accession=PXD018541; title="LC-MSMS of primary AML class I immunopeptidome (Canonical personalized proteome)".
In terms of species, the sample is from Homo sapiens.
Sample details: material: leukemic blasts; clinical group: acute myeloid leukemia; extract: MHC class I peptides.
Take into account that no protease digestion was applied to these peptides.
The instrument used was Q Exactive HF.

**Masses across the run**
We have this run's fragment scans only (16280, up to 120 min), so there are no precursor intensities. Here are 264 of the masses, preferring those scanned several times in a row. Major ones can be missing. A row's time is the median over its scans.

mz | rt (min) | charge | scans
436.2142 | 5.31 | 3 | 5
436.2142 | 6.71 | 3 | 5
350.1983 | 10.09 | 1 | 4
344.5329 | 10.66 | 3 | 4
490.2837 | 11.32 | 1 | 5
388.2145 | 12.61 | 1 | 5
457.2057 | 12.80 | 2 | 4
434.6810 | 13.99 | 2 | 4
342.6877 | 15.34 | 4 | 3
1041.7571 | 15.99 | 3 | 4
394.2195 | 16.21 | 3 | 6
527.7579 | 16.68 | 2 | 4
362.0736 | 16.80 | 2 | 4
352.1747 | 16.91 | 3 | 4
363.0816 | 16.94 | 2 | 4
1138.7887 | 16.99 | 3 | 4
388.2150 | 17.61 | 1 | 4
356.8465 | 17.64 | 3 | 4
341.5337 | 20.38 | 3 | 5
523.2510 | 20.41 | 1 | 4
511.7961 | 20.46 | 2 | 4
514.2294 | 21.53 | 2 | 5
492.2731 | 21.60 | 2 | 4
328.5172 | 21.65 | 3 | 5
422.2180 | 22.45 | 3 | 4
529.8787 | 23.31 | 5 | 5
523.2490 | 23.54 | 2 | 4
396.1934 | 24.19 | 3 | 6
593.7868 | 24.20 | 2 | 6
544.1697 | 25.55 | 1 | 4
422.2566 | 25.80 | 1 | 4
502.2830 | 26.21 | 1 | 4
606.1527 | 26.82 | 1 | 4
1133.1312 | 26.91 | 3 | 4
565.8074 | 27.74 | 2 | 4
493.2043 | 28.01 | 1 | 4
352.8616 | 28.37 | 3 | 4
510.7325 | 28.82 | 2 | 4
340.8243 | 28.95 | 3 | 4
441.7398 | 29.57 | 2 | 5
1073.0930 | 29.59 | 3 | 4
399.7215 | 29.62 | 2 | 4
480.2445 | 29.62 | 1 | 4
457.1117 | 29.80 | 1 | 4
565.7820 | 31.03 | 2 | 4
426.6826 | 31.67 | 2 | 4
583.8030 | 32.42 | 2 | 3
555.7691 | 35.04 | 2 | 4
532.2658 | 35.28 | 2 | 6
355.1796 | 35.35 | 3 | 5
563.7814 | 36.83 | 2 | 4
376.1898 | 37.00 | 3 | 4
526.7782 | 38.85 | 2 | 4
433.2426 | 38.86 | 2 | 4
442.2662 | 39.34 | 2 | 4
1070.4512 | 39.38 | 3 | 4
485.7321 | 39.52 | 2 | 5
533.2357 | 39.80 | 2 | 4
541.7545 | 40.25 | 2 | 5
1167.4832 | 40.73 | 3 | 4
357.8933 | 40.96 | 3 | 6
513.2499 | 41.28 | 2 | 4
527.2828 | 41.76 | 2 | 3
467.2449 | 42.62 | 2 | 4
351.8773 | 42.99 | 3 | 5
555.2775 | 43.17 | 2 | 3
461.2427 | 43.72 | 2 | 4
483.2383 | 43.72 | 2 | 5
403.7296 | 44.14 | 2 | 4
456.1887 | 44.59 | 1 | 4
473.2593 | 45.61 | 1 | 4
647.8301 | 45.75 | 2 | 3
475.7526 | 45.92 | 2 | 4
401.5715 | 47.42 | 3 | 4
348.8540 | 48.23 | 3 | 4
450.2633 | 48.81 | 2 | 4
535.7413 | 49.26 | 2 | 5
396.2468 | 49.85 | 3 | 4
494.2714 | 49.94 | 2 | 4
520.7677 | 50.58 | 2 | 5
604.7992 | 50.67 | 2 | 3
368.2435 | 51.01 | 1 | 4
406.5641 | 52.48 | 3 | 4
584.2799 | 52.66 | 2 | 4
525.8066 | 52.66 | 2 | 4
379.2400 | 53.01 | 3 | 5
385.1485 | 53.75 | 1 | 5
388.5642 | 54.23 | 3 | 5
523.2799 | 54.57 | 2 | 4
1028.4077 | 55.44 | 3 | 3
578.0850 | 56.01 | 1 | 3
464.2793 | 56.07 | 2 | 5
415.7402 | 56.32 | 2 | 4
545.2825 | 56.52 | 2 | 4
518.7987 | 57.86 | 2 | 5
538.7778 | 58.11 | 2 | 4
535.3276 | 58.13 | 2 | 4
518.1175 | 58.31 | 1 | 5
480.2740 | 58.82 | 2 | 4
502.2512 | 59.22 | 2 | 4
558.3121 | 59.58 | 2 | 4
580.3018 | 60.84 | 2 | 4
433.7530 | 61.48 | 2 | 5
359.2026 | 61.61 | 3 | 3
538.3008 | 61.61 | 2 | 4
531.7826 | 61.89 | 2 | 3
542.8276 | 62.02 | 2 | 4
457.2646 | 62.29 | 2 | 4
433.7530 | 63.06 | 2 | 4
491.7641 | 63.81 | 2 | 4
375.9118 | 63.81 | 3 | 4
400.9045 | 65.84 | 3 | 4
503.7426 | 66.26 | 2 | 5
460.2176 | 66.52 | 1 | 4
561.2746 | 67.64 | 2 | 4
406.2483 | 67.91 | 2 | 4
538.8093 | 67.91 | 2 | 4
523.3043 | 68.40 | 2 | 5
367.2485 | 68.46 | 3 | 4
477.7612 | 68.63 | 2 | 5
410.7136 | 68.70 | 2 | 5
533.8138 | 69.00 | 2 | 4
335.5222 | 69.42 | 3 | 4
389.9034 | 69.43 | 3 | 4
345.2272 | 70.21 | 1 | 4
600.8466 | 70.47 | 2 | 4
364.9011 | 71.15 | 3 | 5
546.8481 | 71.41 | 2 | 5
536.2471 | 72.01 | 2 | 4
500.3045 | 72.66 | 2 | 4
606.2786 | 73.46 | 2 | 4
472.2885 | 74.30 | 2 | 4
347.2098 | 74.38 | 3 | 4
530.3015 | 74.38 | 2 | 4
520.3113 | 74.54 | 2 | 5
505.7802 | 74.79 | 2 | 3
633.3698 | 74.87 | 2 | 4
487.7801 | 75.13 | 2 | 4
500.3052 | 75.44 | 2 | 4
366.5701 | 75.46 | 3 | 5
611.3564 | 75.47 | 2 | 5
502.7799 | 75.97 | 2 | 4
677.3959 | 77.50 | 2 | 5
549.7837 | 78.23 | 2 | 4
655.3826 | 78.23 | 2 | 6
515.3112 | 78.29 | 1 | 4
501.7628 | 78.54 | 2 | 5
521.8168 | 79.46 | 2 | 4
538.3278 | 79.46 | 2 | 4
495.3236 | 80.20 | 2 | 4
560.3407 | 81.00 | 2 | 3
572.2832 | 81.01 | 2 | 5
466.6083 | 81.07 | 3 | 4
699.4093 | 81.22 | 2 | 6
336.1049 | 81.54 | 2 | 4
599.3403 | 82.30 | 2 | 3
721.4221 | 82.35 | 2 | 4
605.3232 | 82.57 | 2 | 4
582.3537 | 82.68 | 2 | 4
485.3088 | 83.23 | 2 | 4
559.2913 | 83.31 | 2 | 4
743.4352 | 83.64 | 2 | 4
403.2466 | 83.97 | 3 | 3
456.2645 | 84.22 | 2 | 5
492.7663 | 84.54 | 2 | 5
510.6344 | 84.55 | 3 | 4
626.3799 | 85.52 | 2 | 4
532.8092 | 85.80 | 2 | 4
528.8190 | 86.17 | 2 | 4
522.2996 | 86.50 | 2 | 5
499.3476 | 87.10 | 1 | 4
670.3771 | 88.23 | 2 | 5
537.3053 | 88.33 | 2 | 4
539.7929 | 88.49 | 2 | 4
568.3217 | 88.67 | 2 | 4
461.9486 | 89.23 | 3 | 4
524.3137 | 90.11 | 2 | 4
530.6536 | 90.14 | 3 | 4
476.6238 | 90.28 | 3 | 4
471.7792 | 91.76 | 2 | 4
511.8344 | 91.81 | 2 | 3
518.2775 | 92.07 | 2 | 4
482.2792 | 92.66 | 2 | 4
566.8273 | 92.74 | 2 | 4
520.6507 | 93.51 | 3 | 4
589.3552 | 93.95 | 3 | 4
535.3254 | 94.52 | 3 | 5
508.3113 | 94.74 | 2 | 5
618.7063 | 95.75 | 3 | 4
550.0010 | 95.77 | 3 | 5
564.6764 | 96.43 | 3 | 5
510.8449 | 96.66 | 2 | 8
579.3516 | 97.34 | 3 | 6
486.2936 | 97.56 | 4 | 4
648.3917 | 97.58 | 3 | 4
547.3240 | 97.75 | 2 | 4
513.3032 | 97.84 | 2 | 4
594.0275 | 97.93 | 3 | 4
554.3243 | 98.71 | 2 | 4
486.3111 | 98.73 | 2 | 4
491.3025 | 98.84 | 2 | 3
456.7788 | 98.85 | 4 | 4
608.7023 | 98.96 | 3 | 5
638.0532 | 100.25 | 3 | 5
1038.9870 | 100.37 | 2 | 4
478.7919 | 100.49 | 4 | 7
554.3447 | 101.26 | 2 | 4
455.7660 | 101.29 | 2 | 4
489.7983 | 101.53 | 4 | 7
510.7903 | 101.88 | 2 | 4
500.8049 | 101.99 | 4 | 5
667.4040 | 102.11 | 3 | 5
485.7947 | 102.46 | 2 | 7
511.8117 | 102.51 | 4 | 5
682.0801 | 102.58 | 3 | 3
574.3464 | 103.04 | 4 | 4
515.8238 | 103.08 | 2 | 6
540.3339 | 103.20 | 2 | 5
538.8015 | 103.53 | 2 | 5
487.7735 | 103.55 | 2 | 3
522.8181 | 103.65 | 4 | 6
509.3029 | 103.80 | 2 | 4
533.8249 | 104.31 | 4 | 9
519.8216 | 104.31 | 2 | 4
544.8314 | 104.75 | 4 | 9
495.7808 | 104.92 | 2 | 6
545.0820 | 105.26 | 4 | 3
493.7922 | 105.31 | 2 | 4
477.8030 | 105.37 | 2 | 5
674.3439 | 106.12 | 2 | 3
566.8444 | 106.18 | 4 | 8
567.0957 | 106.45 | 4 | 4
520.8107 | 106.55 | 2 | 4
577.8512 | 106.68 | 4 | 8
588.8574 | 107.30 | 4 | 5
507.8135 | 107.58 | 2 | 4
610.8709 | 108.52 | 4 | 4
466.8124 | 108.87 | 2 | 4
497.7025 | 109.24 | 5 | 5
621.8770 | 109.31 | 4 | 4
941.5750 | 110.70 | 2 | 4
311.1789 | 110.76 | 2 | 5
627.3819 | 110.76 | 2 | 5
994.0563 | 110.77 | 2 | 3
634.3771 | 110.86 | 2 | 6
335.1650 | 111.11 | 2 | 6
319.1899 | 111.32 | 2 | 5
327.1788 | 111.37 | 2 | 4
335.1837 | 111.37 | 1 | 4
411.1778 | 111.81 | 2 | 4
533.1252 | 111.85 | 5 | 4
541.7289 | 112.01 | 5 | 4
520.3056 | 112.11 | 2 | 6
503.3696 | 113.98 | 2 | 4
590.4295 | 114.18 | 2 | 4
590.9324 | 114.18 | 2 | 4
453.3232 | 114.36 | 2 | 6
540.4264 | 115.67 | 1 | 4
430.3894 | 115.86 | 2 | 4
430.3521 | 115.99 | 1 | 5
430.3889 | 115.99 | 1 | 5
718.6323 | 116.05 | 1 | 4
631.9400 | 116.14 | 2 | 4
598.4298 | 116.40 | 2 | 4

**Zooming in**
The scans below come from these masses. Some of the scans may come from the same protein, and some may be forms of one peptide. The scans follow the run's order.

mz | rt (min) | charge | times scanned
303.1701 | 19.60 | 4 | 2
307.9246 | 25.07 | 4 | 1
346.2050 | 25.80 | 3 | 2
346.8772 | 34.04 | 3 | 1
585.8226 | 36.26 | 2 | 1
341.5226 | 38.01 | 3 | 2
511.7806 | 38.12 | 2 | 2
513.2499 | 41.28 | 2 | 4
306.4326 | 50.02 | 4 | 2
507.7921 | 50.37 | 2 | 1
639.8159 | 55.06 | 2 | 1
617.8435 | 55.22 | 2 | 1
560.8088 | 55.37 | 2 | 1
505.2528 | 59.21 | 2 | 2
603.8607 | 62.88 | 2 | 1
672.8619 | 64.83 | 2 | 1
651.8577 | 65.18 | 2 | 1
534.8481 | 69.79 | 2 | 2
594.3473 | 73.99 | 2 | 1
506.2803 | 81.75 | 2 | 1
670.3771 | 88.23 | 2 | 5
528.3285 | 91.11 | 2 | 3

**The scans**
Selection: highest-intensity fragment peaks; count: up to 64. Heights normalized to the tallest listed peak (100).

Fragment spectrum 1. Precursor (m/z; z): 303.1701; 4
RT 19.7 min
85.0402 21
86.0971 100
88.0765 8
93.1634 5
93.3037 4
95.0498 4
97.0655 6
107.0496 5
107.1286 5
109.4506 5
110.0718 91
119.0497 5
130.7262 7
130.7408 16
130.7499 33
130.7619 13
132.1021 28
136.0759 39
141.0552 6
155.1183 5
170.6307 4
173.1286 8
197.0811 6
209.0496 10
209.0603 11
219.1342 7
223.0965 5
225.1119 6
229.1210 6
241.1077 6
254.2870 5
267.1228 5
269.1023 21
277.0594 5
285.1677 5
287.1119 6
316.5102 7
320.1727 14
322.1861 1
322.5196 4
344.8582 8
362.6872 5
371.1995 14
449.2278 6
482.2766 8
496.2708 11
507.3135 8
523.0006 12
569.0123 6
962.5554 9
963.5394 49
Peak annotations: 86.0971 -> immonium L/I; 110.0718 -> immonium H; 132.1021 -> y(1); 136.0759 -> immonium Y; 219.1342 -> y(2); 229.1210 -> b(3)^2; 285.1677 -> int QR; 320.1727 -> b(2); 362.6872 -> b(5)-NH3^2; 371.1995 -> b(5)^2; 496.2708 -> b(7)^2
Peptide: YRHQRIHSL
Conf.: firm, 99%
Source protein: Zinc finger protein 445 (ZNF445, P59923)

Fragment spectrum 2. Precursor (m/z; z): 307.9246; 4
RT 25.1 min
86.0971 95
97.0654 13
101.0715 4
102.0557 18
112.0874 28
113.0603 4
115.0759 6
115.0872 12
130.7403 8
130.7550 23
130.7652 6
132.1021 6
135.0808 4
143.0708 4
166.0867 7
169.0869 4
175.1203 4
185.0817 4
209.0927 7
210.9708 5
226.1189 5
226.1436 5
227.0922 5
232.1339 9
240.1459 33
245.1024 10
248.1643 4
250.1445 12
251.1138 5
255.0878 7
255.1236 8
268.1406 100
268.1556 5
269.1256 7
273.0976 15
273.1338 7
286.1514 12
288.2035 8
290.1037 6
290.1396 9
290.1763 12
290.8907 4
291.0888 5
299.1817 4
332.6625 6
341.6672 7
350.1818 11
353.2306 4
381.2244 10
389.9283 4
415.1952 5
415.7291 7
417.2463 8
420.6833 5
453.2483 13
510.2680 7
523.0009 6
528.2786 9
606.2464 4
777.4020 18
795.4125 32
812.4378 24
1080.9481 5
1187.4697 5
Peak annotations: 86.0971 -> immonium L/I; 101.0715 -> immonium Q; 102.0557 -> a(1); 112.0874 -> immonium R-NH3; 132.1021 -> y(1); 268.1406 -> b(2)-H2O; 269.1256 -> b(2)-NH3; 286.1514 -> b(2); 288.2035 -> y(2); 381.2244 -> b(3)-H2O; 415.7291 -> y(6)^2; 417.2463 -> y(3); 510.2680 -> b(4)-H2O; 528.2786 -> b(4); 795.4125 -> b(6)-NH3; 812.4378 -> b(6)
Peptide: ERLERQERL
Conf.: firm, 99%
Source protein: Protein enabled homolog (ENAH, Q8N8S7)

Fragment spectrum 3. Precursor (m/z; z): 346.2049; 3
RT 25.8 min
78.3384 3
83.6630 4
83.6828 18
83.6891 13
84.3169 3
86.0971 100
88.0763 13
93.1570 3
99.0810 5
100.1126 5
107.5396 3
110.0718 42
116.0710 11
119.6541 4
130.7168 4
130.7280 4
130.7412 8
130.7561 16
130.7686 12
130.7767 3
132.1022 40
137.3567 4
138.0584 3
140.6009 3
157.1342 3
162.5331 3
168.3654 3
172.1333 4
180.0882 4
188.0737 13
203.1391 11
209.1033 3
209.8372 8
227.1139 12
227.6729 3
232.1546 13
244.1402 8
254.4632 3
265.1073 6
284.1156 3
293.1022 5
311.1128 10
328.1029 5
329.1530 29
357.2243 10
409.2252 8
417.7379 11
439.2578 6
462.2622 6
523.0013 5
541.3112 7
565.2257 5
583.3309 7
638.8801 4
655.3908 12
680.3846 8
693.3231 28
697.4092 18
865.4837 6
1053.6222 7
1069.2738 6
Peak annotations: 86.0971 -> immonium L/I; 110.0718 -> immonium H; 132.1022 -> y(1); 203.1391 -> y(2); 209.1033 -> int HA; 227.1139 -> b(2)-NH3; 244.1402 -> b(2); 357.2243 -> b(3); 409.2252 -> b(7)-NH3^2; 417.7379 -> b(7)^2; 541.3112 -> b(5); 583.3309 -> y(5); 680.3846 -> y(6); 697.4092 -> b(6)
Peptide: SRLPSRHAL
Conf.: firm, 99%
Source protein: Caspase recruitment domain-containing protein 19 (CARD19, Q96LW7)

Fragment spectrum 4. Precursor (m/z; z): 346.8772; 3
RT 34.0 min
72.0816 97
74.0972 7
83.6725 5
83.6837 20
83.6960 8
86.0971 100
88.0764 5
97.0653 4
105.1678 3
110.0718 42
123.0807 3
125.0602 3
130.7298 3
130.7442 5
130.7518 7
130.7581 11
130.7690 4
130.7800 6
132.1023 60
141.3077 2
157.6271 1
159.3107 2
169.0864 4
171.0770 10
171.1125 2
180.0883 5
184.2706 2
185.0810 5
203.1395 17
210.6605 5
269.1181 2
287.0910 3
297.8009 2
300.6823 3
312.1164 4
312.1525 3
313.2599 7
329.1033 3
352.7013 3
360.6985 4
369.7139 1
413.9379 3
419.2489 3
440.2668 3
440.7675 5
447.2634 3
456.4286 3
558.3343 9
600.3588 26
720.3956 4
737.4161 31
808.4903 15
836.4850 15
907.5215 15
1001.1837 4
Peak annotations: 72.0816 -> immonium V; 86.0971 -> immonium L/I; 110.0718 -> immonium H; 132.1023 -> y(1); 171.1125 -> int VA; 203.1395 -> y(2); 300.6823 -> b(5)^2; 360.6985 -> b(6)-NH3^2; 600.3588 -> b(5); 720.3956 -> b(6)-NH3; 737.4161 -> b(6); 808.4903 -> a(7); 836.4850 -> b(7); 907.5215 -> b(8)
Peptide: SRSLRHVAL
Conf.: good, 95%
Source protein: Capping protein, Arp2/3 and myosin-I linker protein 2 (CARMIL2, Q6F5E8)

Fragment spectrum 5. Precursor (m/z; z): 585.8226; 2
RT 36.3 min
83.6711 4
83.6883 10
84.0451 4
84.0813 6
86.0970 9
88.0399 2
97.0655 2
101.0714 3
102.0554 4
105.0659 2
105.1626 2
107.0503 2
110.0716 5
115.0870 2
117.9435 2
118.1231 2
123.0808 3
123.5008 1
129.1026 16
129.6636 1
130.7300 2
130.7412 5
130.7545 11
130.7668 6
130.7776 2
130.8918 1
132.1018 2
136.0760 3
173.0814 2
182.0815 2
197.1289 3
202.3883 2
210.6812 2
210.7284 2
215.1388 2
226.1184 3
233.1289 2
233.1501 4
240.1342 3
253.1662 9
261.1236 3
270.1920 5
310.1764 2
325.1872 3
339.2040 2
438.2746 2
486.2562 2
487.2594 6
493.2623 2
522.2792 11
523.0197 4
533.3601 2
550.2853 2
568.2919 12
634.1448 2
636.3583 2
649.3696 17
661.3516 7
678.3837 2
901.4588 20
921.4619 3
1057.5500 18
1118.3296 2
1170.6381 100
Peak annotations: 86.0970 -> immonium L/I; 88.0399 -> immonium D; 110.0716 -> immonium H; 132.1018 -> y(1); 136.0760 -> immonium Y; 215.1388 -> y(2)-H2O; 233.1501 -> y(2); 253.1662 -> b(2)-NH3; 270.1920 -> b(2); 325.1872 -> y(5)^2; 493.2623 -> y(4); 522.2792 -> b(4); 649.3696 -> y(5); 661.3516 -> b(5)-NH3; 678.3837 -> b(5); 901.4588 -> y(7); 921.4619 -> b(7)-NH3; 1057.5500 -> y(8); 1170.6381 -> parent
Peptide: LRHDRPYTL
Conf.: firm, 99%
Source protein: Peptidylprolyl isomerase domain and WD repeat-containing protein 1 (PPWD1, Q96BP3)

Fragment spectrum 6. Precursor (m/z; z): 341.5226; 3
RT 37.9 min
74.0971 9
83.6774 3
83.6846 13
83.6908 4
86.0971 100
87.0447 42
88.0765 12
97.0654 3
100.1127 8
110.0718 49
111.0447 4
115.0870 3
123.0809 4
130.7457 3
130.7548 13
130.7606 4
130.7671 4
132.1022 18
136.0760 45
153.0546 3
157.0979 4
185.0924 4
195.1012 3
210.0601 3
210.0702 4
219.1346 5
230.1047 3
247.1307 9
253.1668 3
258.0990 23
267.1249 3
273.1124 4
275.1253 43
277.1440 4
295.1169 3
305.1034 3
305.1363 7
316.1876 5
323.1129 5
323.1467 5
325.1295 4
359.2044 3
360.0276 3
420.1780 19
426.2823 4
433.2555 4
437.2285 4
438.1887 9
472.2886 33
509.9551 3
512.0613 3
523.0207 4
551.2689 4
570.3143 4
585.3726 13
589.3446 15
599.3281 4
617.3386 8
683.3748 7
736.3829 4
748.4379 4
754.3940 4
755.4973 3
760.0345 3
Peak annotations: 86.0971 -> immonium L/I; 110.0718 -> immonium H; 132.1022 -> y(1); 136.0760 -> immonium Y; 157.0979 -> int PS-CO; 185.0924 -> int PS; 219.1346 -> y(2); 247.1307 -> a(2); 275.1253 -> b(2); 316.1876 -> y(3); 420.1780 -> b(3)-H2O; 433.2555 -> int YLR; 437.2285 -> b(7)-H2O^2; 438.1887 -> b(3); 472.2886 -> y(4); 551.2689 -> b(4); 570.3143 -> int HYLR; 585.3726 -> y(5); 748.4379 -> y(6)
Peptide: HHYLRPSL
Conf.: firm, 99%
Source protein: X-ray repair cross-complementing protein 6 (XRCC6, P12956)

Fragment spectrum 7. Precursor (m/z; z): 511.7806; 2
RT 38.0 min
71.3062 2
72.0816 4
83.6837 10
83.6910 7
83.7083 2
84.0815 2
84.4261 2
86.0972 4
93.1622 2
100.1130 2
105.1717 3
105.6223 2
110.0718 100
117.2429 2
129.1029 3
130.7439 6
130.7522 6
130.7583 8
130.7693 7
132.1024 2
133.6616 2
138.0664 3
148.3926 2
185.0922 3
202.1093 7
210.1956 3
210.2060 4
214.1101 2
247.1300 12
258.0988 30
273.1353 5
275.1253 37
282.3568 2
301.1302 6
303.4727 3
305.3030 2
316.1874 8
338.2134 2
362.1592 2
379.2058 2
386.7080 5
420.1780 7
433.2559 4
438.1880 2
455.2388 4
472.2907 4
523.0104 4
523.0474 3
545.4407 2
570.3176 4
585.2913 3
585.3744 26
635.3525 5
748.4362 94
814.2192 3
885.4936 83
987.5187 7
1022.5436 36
The same neutral mass as scan 6, in a different charge state and at about the same time. The peaks in common include scan 6's b(2), b(3), y(1), y(3), y(4), y(5) and y(6).
Peak annotations: 86.0972 -> immonium L/I; 110.0718 -> immonium H; 132.1024 -> y(1); 185.0922 -> int PS; 247.1300 -> a(2); 273.1353 -> int HY-CO; 275.1253 -> b(2); 301.1302 -> int HY; 316.1874 -> y(3); 420.1780 -> b(3)-H2O; 433.2559 -> int YLR; 438.1880 -> b(3); 472.2907 -> y(4); 570.3176 -> int HYLR; 585.3744 -> y(5); 748.4362 -> y(6); 885.4936 -> y(7)
Peptide: HHYLRPSL
Conf.: firm, 99%
Source protein: X-ray repair cross-complementing protein 6 (XRCC6, P12956)

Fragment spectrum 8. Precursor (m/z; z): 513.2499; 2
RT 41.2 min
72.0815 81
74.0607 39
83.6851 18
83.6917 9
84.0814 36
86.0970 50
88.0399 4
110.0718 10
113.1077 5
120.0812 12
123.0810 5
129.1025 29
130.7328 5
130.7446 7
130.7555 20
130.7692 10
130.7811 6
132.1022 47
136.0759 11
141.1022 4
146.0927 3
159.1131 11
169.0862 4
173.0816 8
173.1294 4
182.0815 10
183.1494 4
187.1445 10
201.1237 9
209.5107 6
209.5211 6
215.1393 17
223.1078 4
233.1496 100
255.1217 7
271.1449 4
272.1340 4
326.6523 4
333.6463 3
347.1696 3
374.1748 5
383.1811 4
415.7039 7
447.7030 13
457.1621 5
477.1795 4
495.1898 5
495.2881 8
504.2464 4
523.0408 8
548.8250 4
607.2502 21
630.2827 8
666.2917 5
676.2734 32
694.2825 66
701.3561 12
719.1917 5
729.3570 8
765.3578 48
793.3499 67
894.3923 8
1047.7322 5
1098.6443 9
Peak annotations: 72.0815 -> immonium V; 74.0607 -> immonium T; 86.0970 -> immonium L/I; 88.0399 -> a(1); 132.1022 -> y(1); 173.1294 -> int VT-CO; 201.1237 -> int VT; 215.1393 -> y(2)-H2O; 233.1496 -> y(2); 272.1340 -> b(2); 447.7030 -> b(8)^2; 504.2464 -> parent-H2O^2; 607.2502 -> b(5); 630.2827 -> b(6)-CH4SO; 666.2917 -> a(6); 676.2734 -> b(6)-H2O; 694.2825 -> b(6); 729.3570 -> b(7)-CH4SO; 765.3578 -> a(7); 793.3499 -> b(7); 894.3923 -> b(8)
Peptide: DRTSM(+15.99)SVTL
Conf.: firm, 99%
Source protein: Inositol polyphosphate 4-phosphatase type II (INPP4B, O15327)

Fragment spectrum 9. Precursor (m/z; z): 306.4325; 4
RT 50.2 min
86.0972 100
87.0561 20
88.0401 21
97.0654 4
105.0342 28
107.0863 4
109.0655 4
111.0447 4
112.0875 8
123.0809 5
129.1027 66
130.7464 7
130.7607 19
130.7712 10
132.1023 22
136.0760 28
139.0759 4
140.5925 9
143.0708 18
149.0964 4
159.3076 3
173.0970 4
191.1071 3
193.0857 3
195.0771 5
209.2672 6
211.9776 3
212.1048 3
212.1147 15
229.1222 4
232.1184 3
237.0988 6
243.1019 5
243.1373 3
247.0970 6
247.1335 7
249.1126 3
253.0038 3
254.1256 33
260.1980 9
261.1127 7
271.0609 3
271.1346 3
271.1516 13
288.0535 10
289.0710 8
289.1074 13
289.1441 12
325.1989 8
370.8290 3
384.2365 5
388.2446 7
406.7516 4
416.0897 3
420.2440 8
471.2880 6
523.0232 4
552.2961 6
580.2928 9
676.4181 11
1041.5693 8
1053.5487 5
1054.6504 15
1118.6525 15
Peak annotations: 86.0972 -> immonium L/I; 87.0561 -> a(1); 112.0875 -> immonium R-NH3; 132.1023 -> y(1); 136.0760 -> immonium Y; 254.1256 -> b(2)-NH3; 260.1980 -> y(2); 271.1516 -> b(2); 384.2365 -> b(3); 388.2446 -> y(6)-CH4SO^2; 420.2440 -> y(6)^2; 580.2928 -> int IYRM(+15.99); 676.4181 -> y(5)
Peptide: NRIYRM(+15.99)IKL
Conf.: firm, 99%
Source protein: Heat shock protein HSP 90-beta (HSP90AB1, P08238) (or a close relative)

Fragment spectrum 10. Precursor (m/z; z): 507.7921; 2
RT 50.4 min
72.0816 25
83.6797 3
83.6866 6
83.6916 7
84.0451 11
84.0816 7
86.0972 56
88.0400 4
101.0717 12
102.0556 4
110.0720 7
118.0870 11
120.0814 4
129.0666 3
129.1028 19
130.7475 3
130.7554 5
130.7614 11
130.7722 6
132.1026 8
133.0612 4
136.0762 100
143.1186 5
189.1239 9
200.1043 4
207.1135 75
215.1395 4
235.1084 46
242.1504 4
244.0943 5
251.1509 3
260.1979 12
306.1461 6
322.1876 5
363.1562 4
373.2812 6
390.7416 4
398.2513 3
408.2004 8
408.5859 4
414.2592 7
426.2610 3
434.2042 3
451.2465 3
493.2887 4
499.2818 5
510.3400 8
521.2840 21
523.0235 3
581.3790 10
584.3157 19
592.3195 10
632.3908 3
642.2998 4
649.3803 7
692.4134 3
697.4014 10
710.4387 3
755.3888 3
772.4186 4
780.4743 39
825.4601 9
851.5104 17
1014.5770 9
Peak annotations: 84.0451 -> immonium Q-NH3; 84.0816 -> immonium K-NH3; 86.0972 -> immonium L/I; 101.0717 -> immonium Q; 110.0720 -> immonium H; 132.1026 -> y(1); 136.0762 -> immonium Y; 200.1043 -> int AQ; 207.1135 -> a(2); 235.1084 -> b(2); 251.1509 -> int HL; 260.1979 -> y(2); 306.1461 -> b(3); 322.1876 -> int AHL; 373.2812 -> y(3); 390.7416 -> y(7)^2; 408.2004 -> int AQAH; 426.2610 -> y(8)^2; 434.2042 -> b(4); 499.2818 -> parent-NH3^2; 510.3400 -> y(4); 581.3790 -> y(5); 642.2998 -> b(6); 692.4134 -> y(6)-NH3; 755.3888 -> b(7); 780.4743 -> y(7); 851.5104 -> y(8); 1014.5770 -> parent
Peptide: YAAQAHLKL
Conf.: firm, 99%
Source protein: Nuclear autoantigenic sperm protein (NASP, P49321)

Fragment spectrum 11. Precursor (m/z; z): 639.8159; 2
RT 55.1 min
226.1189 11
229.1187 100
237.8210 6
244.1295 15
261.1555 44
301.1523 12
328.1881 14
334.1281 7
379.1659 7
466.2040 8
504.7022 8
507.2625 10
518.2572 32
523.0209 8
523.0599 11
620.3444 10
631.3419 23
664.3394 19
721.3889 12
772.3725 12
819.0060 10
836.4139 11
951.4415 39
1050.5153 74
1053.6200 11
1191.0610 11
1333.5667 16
Peak annotations: 229.1187 -> b(2); 328.1881 -> b(3); 379.1659 -> y(3); 507.2625 -> y(4); 620.3444 -> y(5); 721.3889 -> y(6); 772.3725 -> b(7); 836.4139 -> y(7); 951.4415 -> y(8); 1050.5153 -> y(9)
Peptide: VEVDDTLKTQM
Conf.: firm, 99%
Source protein: SWI/SNF-related matrix-associated actin-dependent regulator of chromatin subfamily D member 1 (SMARCD1, Q96GM5)

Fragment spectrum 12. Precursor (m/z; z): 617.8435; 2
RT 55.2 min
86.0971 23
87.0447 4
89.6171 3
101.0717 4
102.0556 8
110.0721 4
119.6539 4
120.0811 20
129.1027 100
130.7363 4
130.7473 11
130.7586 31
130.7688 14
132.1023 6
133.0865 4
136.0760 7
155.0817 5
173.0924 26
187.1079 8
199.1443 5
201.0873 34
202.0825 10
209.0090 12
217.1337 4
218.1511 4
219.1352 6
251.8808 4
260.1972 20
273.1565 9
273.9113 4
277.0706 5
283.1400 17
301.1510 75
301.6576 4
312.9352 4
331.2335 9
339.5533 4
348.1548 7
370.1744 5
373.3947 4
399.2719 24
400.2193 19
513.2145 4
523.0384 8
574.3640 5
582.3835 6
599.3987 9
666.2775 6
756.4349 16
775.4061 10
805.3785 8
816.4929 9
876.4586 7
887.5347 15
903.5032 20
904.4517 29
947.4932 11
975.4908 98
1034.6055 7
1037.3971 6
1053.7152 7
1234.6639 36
Peak annotations: 86.0971 -> immonium L/I; 102.0556 -> immonium E; 120.0811 -> immonium F; 132.1023 -> y(1); 173.0924 -> a(2); 201.0873 -> b(2); 260.1972 -> y(2); 331.2335 -> y(3); 348.1548 -> b(3); 805.3785 -> b(7); 816.4929 -> y(7); 876.4586 -> a(8); 887.5347 -> y(8); 904.4517 -> b(8); 947.4932 -> a(9); 975.4908 -> b(9); 1034.6055 -> y(9)
Peptide: AEFAERTVAKL
Conf.: firm, 99%
Source protein: Tropomyosin alpha-4 chain (TPM4, P67936)

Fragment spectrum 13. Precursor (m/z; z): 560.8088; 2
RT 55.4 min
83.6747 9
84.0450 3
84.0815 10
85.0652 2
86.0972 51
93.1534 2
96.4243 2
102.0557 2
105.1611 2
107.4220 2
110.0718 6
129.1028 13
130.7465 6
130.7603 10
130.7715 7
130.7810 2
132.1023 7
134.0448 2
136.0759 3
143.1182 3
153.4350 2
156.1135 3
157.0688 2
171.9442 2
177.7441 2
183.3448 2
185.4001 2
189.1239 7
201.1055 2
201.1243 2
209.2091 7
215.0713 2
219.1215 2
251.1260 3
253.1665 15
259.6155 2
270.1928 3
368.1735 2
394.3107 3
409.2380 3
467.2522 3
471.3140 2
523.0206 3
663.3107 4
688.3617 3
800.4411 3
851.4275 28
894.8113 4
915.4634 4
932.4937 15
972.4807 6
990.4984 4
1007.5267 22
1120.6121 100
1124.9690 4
Peak annotations: 86.0972 -> immonium L/I; 132.1023 -> y(1); 136.0759 -> immonium Y; 189.1239 -> y(2); 253.1665 -> b(2)-NH3; 270.1928 -> b(2); 409.2380 -> b(6)^2; 688.3617 -> y(6); 800.4411 -> b(6)-NH3; 851.4275 -> y(7); 915.4634 -> b(7)-NH3; 932.4937 -> b(7); 990.4984 -> y(8)-NH3; 1007.5267 -> y(8); 1120.6121 -> parent
Peptide: LRYLRDDGL
Conf.: firm, 99%
Source protein: Kelch-like protein 21 (KLHL21, Q9UJP4)

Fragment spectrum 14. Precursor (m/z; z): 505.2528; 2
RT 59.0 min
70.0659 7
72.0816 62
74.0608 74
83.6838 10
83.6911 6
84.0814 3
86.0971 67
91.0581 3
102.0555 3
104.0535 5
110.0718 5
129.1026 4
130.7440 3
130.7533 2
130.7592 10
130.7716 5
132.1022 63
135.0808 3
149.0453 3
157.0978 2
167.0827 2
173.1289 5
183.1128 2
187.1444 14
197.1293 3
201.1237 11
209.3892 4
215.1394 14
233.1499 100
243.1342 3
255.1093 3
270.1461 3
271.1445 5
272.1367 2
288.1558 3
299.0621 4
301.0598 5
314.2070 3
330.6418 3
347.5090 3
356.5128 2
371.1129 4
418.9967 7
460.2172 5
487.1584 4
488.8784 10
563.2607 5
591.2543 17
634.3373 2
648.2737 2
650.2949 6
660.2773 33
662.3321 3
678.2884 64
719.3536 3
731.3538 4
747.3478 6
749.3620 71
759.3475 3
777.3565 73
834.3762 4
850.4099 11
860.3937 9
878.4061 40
Relative to scan 8, the neutral mass is about 15.99 Da lighter. Recurring here: scan 8's b(2), y(1) and y(2). Shifted by that mass: that scan's b(5) to 591.2543, b(6) to 678.2884, b(7) to 777.3565, b(8) to 878.4061.
Peak annotations: 72.0816 -> immonium V; 74.0608 -> immonium T; 86.0971 -> immonium L/I; 104.0535 -> immonium M; 132.1022 -> y(1); 173.1289 -> int VT-CO; 183.1128 -> int VT-H2O; 201.1237 -> int VT; 215.1394 -> y(2)-H2O; 233.1499 -> y(2); 255.1093 -> b(2)-NH3; 270.1461 -> int SVT-H2O; 272.1367 -> b(2); 288.1558 -> int SVT; 314.2070 -> y(3)-H2O; 330.6418 -> b(6)-H2O^2; 460.2172 -> b(4); 563.2607 -> a(5); 591.2543 -> b(5); 650.2949 -> a(6); 660.2773 -> b(6)-H2O; 678.2884 -> b(6); 749.3620 -> a(7); 759.3475 -> b(7)-H2O; 777.3565 -> b(7); 850.4099 -> a(8); 860.3937 -> b(8)-H2O; 878.4061 -> b(8)
Peptide: DRTSMSVTL
Conf.: good, 95%
Source protein: Inositol polyphosphate 4-phosphatase type II (INPP4B, O15327)

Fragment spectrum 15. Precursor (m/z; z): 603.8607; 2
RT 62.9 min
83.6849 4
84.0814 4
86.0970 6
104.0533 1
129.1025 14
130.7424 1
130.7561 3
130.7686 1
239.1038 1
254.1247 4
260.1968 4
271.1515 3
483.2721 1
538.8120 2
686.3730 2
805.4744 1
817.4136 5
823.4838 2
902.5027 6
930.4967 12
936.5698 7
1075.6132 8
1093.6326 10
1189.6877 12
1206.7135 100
Peak annotations: 84.0814 -> immonium K-NH3; 86.0970 -> immonium L/I; 104.0533 -> immonium M; 254.1247 -> b(2)-NH3; 260.1968 -> y(2); 271.1515 -> b(2); 686.3730 -> b(5)-NH3; 817.4136 -> b(6)-NH3; 823.4838 -> y(6); 930.4967 -> b(7)-NH3; 936.5698 -> y(7); 1075.6132 -> b(8); 1206.7135 -> parent
Peptide: NRIYRMIKL
Conf.: firm, 99%
Source protein: Heat shock protein HSP 90-beta (HSP90AB1, P08238) (or a close relative)

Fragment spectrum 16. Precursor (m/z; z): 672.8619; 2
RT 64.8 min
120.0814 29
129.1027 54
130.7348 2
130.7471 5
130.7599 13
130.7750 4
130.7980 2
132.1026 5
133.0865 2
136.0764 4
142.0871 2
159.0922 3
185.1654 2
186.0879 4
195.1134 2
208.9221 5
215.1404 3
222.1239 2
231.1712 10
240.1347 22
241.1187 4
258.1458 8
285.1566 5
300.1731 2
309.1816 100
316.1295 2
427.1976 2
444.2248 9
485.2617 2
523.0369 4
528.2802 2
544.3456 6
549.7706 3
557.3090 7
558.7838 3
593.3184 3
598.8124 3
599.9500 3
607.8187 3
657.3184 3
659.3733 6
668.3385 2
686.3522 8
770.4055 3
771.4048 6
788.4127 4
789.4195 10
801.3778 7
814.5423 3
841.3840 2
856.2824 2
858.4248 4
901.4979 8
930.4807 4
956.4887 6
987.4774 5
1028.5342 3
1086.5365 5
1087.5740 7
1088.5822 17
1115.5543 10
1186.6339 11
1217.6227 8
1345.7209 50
Peak annotations: 132.1026 -> y(1); 159.0922 -> immonium W; 231.1712 -> y(2); 240.1347 -> b(2)-H2O; 241.1187 -> b(2)-NH3; 258.1458 -> b(2); 285.1566 -> int GQV; 427.1976 -> b(3)-NH3; 444.2248 -> b(3); 544.3456 -> y(5); 557.3090 -> b(4); 659.3733 -> y(6); 668.3385 -> b(5)-H2O; 686.3522 -> b(5); 770.4055 -> y(7)-H2O; 788.4127 -> y(7); 801.3778 -> b(6); 901.4979 -> y(8); 1087.5740 -> y(9)
Peptide: KEWLEDKGQVL
Conf.: firm, 99%
Source protein: Lupus La protein (SSB, P05455)

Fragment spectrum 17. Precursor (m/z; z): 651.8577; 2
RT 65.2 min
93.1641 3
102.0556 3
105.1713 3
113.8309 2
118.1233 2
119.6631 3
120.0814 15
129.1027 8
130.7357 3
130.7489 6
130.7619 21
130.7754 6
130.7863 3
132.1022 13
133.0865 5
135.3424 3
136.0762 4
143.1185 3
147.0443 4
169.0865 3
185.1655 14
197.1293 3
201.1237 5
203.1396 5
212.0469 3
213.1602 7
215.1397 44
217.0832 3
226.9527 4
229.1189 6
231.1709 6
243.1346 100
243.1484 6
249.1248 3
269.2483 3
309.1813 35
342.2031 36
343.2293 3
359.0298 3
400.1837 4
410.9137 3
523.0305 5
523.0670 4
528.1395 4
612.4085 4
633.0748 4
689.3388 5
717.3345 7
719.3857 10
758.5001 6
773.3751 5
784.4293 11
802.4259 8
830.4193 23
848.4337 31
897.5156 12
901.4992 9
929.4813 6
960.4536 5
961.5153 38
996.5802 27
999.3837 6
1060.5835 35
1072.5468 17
Peak annotations: 102.0556 -> immonium E; 132.1022 -> y(1); 201.1237 -> int EV-CO; 213.1602 -> y(2)-H2O; 215.1397 -> a(2); 229.1189 -> int EV; 231.1709 -> y(2); 243.1346 -> b(2); 342.2031 -> b(3); 719.3857 -> y(6); 784.4293 -> y(7)-CH4SO; 830.4193 -> y(7)-H2O; 848.4337 -> y(7); 897.5156 -> y(8)-CH4SO; 961.5153 -> y(8); 996.5802 -> y(9)-CH4SO; 1060.5835 -> y(9); 1072.5468 -> b(9)
Peptide: IEVIENRM(+15.99)AVL
Conf.: firm, 99%
Source protein: Nuclear autoantigenic sperm protein (NASP, P49321)

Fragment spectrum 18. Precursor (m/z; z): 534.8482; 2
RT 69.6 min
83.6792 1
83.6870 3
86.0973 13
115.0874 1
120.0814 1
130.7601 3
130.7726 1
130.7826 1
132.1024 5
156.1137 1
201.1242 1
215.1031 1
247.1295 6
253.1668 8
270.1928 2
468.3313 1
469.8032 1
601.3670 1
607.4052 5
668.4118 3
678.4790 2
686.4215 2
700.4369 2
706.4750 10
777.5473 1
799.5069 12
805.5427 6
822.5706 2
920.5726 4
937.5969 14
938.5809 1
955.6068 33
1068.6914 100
Peak annotations: 86.0973 -> immonium L/I; 132.1024 -> y(1); 215.1031 -> int VD; 247.1295 -> y(2); 253.1668 -> b(2)-NH3; 270.1928 -> b(2); 468.3313 -> b(4); 601.3670 -> y(5); 607.4052 -> b(5)-NH3; 700.4369 -> y(6); 706.4750 -> b(6)-NH3; 799.5069 -> y(7); 805.5427 -> b(7)-NH3; 822.5706 -> b(7); 920.5726 -> b(8)-NH3; 937.5969 -> b(8); 938.5809 -> y(8)-NH3; 955.6068 -> y(8); 1068.6914 -> parent
Peptide: LRVVRVVDL
Conf.: firm, 99%
Source protein: F-box only protein 38 (FBXO38, Q6PIJ6)

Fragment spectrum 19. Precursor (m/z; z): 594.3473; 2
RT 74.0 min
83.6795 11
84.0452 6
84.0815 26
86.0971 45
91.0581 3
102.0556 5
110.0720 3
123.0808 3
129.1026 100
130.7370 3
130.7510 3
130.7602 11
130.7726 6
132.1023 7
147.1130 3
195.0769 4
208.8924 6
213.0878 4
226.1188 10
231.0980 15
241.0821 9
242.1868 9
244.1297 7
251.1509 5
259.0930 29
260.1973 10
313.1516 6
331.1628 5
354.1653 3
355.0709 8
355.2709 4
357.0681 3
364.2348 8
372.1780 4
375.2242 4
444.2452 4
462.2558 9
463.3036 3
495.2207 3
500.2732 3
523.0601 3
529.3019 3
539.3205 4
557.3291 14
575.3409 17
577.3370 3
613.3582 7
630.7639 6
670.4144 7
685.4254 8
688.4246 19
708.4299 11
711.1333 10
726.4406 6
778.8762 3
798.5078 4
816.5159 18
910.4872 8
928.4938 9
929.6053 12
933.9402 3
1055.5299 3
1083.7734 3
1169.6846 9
Peak annotations: 84.0452 -> immonium E-H2O; 84.0815 -> immonium K-NH3; 86.0971 -> immonium L/I; 102.0556 -> a(1); 132.1023 -> y(1); 231.0980 -> a(2); 241.0821 -> b(2)-H2O; 242.1868 -> y(2)-H2O; 244.1297 -> int DK; 259.0930 -> b(2); 260.1973 -> y(2); 313.1516 -> int SDK-H2O; 331.1628 -> int SDK; 354.1653 -> b(3)-H2O; 355.2709 -> int IKL; 372.1780 -> b(3); 375.2242 -> y(3); 444.2452 -> y(4)-H2O; 462.2558 -> y(4); 500.2732 -> b(4); 557.3291 -> y(5)-H2O; 575.3409 -> y(5); 613.3582 -> b(5); 670.4144 -> y(6)-H2O; 688.4246 -> y(6); 708.4299 -> b(6)-H2O; 726.4406 -> b(6); 798.5078 -> y(7)-H2O; 816.5159 -> y(7); 910.4872 -> b(8)-H2O; 928.4938 -> b(8); 929.6053 -> y(8)
Peptide: EEIKLLSDKL
Conf.: firm, 99%
Source protein: Tropomyosin alpha-4 chain (TPM4, P67936)

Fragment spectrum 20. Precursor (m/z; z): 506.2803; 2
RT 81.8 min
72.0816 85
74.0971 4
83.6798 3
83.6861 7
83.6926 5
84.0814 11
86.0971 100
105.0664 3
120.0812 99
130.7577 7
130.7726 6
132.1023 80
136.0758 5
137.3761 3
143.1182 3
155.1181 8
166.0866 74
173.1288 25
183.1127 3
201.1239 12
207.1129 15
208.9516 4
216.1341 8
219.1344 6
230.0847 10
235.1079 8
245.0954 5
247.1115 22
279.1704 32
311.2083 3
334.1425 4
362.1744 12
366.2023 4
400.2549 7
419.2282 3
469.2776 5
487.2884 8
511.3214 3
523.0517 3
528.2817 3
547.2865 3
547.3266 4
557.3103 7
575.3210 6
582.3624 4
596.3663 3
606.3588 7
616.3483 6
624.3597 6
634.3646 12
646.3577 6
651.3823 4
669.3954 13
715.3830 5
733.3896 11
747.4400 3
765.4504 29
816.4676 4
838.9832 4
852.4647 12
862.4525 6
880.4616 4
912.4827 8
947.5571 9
Peak annotations: 72.0816 -> immonium V; 84.0814 -> immonium K-NH3; 86.0971 -> immonium L/I; 120.0812 -> immonium F; 132.1023 -> y(1); 183.1127 -> b(2)-CH4SO; 207.1129 -> int SF-CO; 216.1341 -> int SK; 235.1079 -> int SF; 247.1115 -> b(2); 279.1704 -> y(2); 334.1425 -> b(3); 366.2023 -> y(3); 400.2549 -> int SKLA; 419.2282 -> y(4)-H2O; 511.3214 -> b(5)-CH4SO; 547.3266 -> a(5); 557.3103 -> b(5)-H2O; 575.3210 -> b(5); 582.3624 -> b(6)-CH4SO; 646.3577 -> b(6); 669.3954 -> b(7)-CH4SO; 715.3830 -> b(7)-H2O; 733.3896 -> b(7); 747.4400 -> y(7)-H2O; 765.4504 -> y(7); 852.4647 -> a(8); 862.4525 -> b(8)-H2O; 880.4616 -> b(8); 912.4827 -> y(8)
Peptide: VM(+15.99)SKLASFL
Conf.: firm, 99%
Source protein: Protein mono-ADP-ribosyltransferase PARP14 (PARP14, Q460N5)

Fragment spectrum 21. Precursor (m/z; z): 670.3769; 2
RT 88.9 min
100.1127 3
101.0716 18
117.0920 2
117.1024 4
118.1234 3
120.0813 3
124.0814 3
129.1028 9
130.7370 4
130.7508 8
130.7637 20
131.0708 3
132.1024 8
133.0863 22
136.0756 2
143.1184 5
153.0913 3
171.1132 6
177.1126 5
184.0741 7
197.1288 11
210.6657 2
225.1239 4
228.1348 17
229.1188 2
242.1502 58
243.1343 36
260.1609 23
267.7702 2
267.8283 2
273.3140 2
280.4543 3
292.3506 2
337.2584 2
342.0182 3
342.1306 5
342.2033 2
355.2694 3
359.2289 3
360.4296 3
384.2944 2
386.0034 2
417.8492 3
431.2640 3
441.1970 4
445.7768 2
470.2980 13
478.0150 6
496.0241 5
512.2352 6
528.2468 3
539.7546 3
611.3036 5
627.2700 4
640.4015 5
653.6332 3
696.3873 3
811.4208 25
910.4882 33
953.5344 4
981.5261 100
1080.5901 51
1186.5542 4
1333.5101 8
Peak annotations: 101.0716 -> immonium Q; 132.1024 -> y(1); 143.1184 -> int VA-CO; 171.1132 -> int VA; 228.1348 -> int VQ; 229.1188 -> int LD; 242.1502 -> y(2)-H2O; 243.1343 -> y(2)-NH3; 260.1609 -> y(2); 337.2584 -> b(3)-H2O; 342.1306 -> int DPE; 342.2033 -> y(3)-NH3; 355.2694 -> b(3); 359.2289 -> y(3); 441.1970 -> int PEDV; 470.2980 -> b(4); 512.2352 -> int PEDVA; 611.3036 -> int PEDVAV; 696.3873 -> b(6); 811.4208 -> b(7); 910.4882 -> b(8); 953.5344 -> a(9); 981.5261 -> b(9); 1080.5901 -> b(10)
Peptide: KLLDPEDVAVQL
Conf.: firm, 99%
Source protein: Utrophin (UTRN, P46939)

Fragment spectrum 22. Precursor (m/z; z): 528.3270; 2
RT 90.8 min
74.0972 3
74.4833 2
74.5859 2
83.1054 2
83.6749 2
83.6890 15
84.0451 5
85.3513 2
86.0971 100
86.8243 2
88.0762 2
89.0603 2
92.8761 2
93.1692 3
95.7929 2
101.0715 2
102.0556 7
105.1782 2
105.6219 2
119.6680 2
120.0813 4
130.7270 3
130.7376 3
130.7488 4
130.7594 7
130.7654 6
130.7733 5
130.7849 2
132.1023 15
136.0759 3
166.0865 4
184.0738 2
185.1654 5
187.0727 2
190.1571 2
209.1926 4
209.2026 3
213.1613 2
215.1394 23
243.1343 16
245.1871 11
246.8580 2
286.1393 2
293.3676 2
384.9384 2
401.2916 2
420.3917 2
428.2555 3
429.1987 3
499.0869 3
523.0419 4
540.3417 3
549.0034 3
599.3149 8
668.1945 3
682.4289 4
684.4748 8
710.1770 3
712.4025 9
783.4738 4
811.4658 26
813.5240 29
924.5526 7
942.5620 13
Peak annotations: 84.0451 -> immonium E-H2O; 86.0971 -> immonium L/I; 102.0556 -> immonium E; 132.1023 -> y(1); 185.1654 -> int LV-CO; 213.1613 -> int LV; 215.1394 -> a(2); 243.1343 -> b(2); 245.1871 -> y(2); 599.3149 -> b(5); 684.4748 -> y(6); 712.4025 -> b(6); 783.4738 -> a(7); 811.4658 -> b(7); 813.5240 -> y(7); 924.5526 -> b(8); 942.5620 -> y(8)
Peptide: LEEARLVLL
Conf.: firm, 99%
Source protein: Transcriptional repressor p66-beta (GATAD2B, Q8WXI9)

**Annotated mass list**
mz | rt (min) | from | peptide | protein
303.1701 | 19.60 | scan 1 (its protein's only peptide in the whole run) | YRHQRIHSL | ZNF445 (rests on one peptide)
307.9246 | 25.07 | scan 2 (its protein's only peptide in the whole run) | ERLERQERL | ENAH (rests on one peptide)
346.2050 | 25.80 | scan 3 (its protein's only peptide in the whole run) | SRLPSRHAL | CARD19 (rests on one peptide)
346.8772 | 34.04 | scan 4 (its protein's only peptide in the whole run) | SRSLRHVAL | CARMIL2 (rests on one peptide)
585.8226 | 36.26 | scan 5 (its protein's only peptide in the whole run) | LRHDRPYTL | PPWD1 (rests on one peptide)
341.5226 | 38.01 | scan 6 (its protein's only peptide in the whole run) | HHYLRPSL | XRCC6 (rests on one peptide)
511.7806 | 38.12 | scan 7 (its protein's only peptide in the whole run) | HHYLRPSL | XRCC6 (rests on one peptide)
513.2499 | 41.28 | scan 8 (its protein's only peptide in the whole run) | DRTSM(+15.99)SVTL | INPP4B (rests on one peptide)
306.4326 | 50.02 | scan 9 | NRIYRM(+15.99)IKL | HSP90AB1 (or a close relative)
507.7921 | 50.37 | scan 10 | YAAQAHLKL | NASP
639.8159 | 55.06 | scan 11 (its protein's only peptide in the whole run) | VEVDDTLKTQM | SMARCD1 (rests on one peptide)
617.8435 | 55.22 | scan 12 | AEFAERTVAKL | TPM4
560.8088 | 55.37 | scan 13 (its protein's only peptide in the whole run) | LRYLRDDGL | KLHL21 (rests on one peptide)
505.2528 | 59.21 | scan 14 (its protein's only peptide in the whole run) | DRTSMSVTL | INPP4B (rests on one peptide)
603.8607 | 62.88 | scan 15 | NRIYRMIKL | HSP90AB1 (or a close relative)
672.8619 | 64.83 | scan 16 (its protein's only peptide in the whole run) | KEWLEDKGQVL | SSB (rests on one peptide)
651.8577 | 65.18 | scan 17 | IEVIENRM(+15.99)AVL | NASP
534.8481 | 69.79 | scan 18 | LRVVRVVDL | FBXO38
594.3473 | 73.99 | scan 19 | EEIKLLSDKL | TPM4
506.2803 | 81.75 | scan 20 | VM(+15.99)SKLASFL | PARP14
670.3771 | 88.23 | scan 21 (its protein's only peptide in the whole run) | KLLDPEDVAVQL | UTRN (rests on one peptide)
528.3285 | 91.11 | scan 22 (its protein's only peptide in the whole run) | LEEARLVLL | GATAD2B (rests on one peptide)

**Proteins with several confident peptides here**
- Scans 10 and 17: 2 peptides of Nuclear autoantigenic sperm protein (NASP, P49321). These scans cover residues 540-548 and 611-621 of its 788 residues.
- Scans 12 and 19: 2 peptides of Tropomyosin alpha-4 chain (TPM4, P67936). These scans cover residues 187-196 and 203-213 of its 248 residues.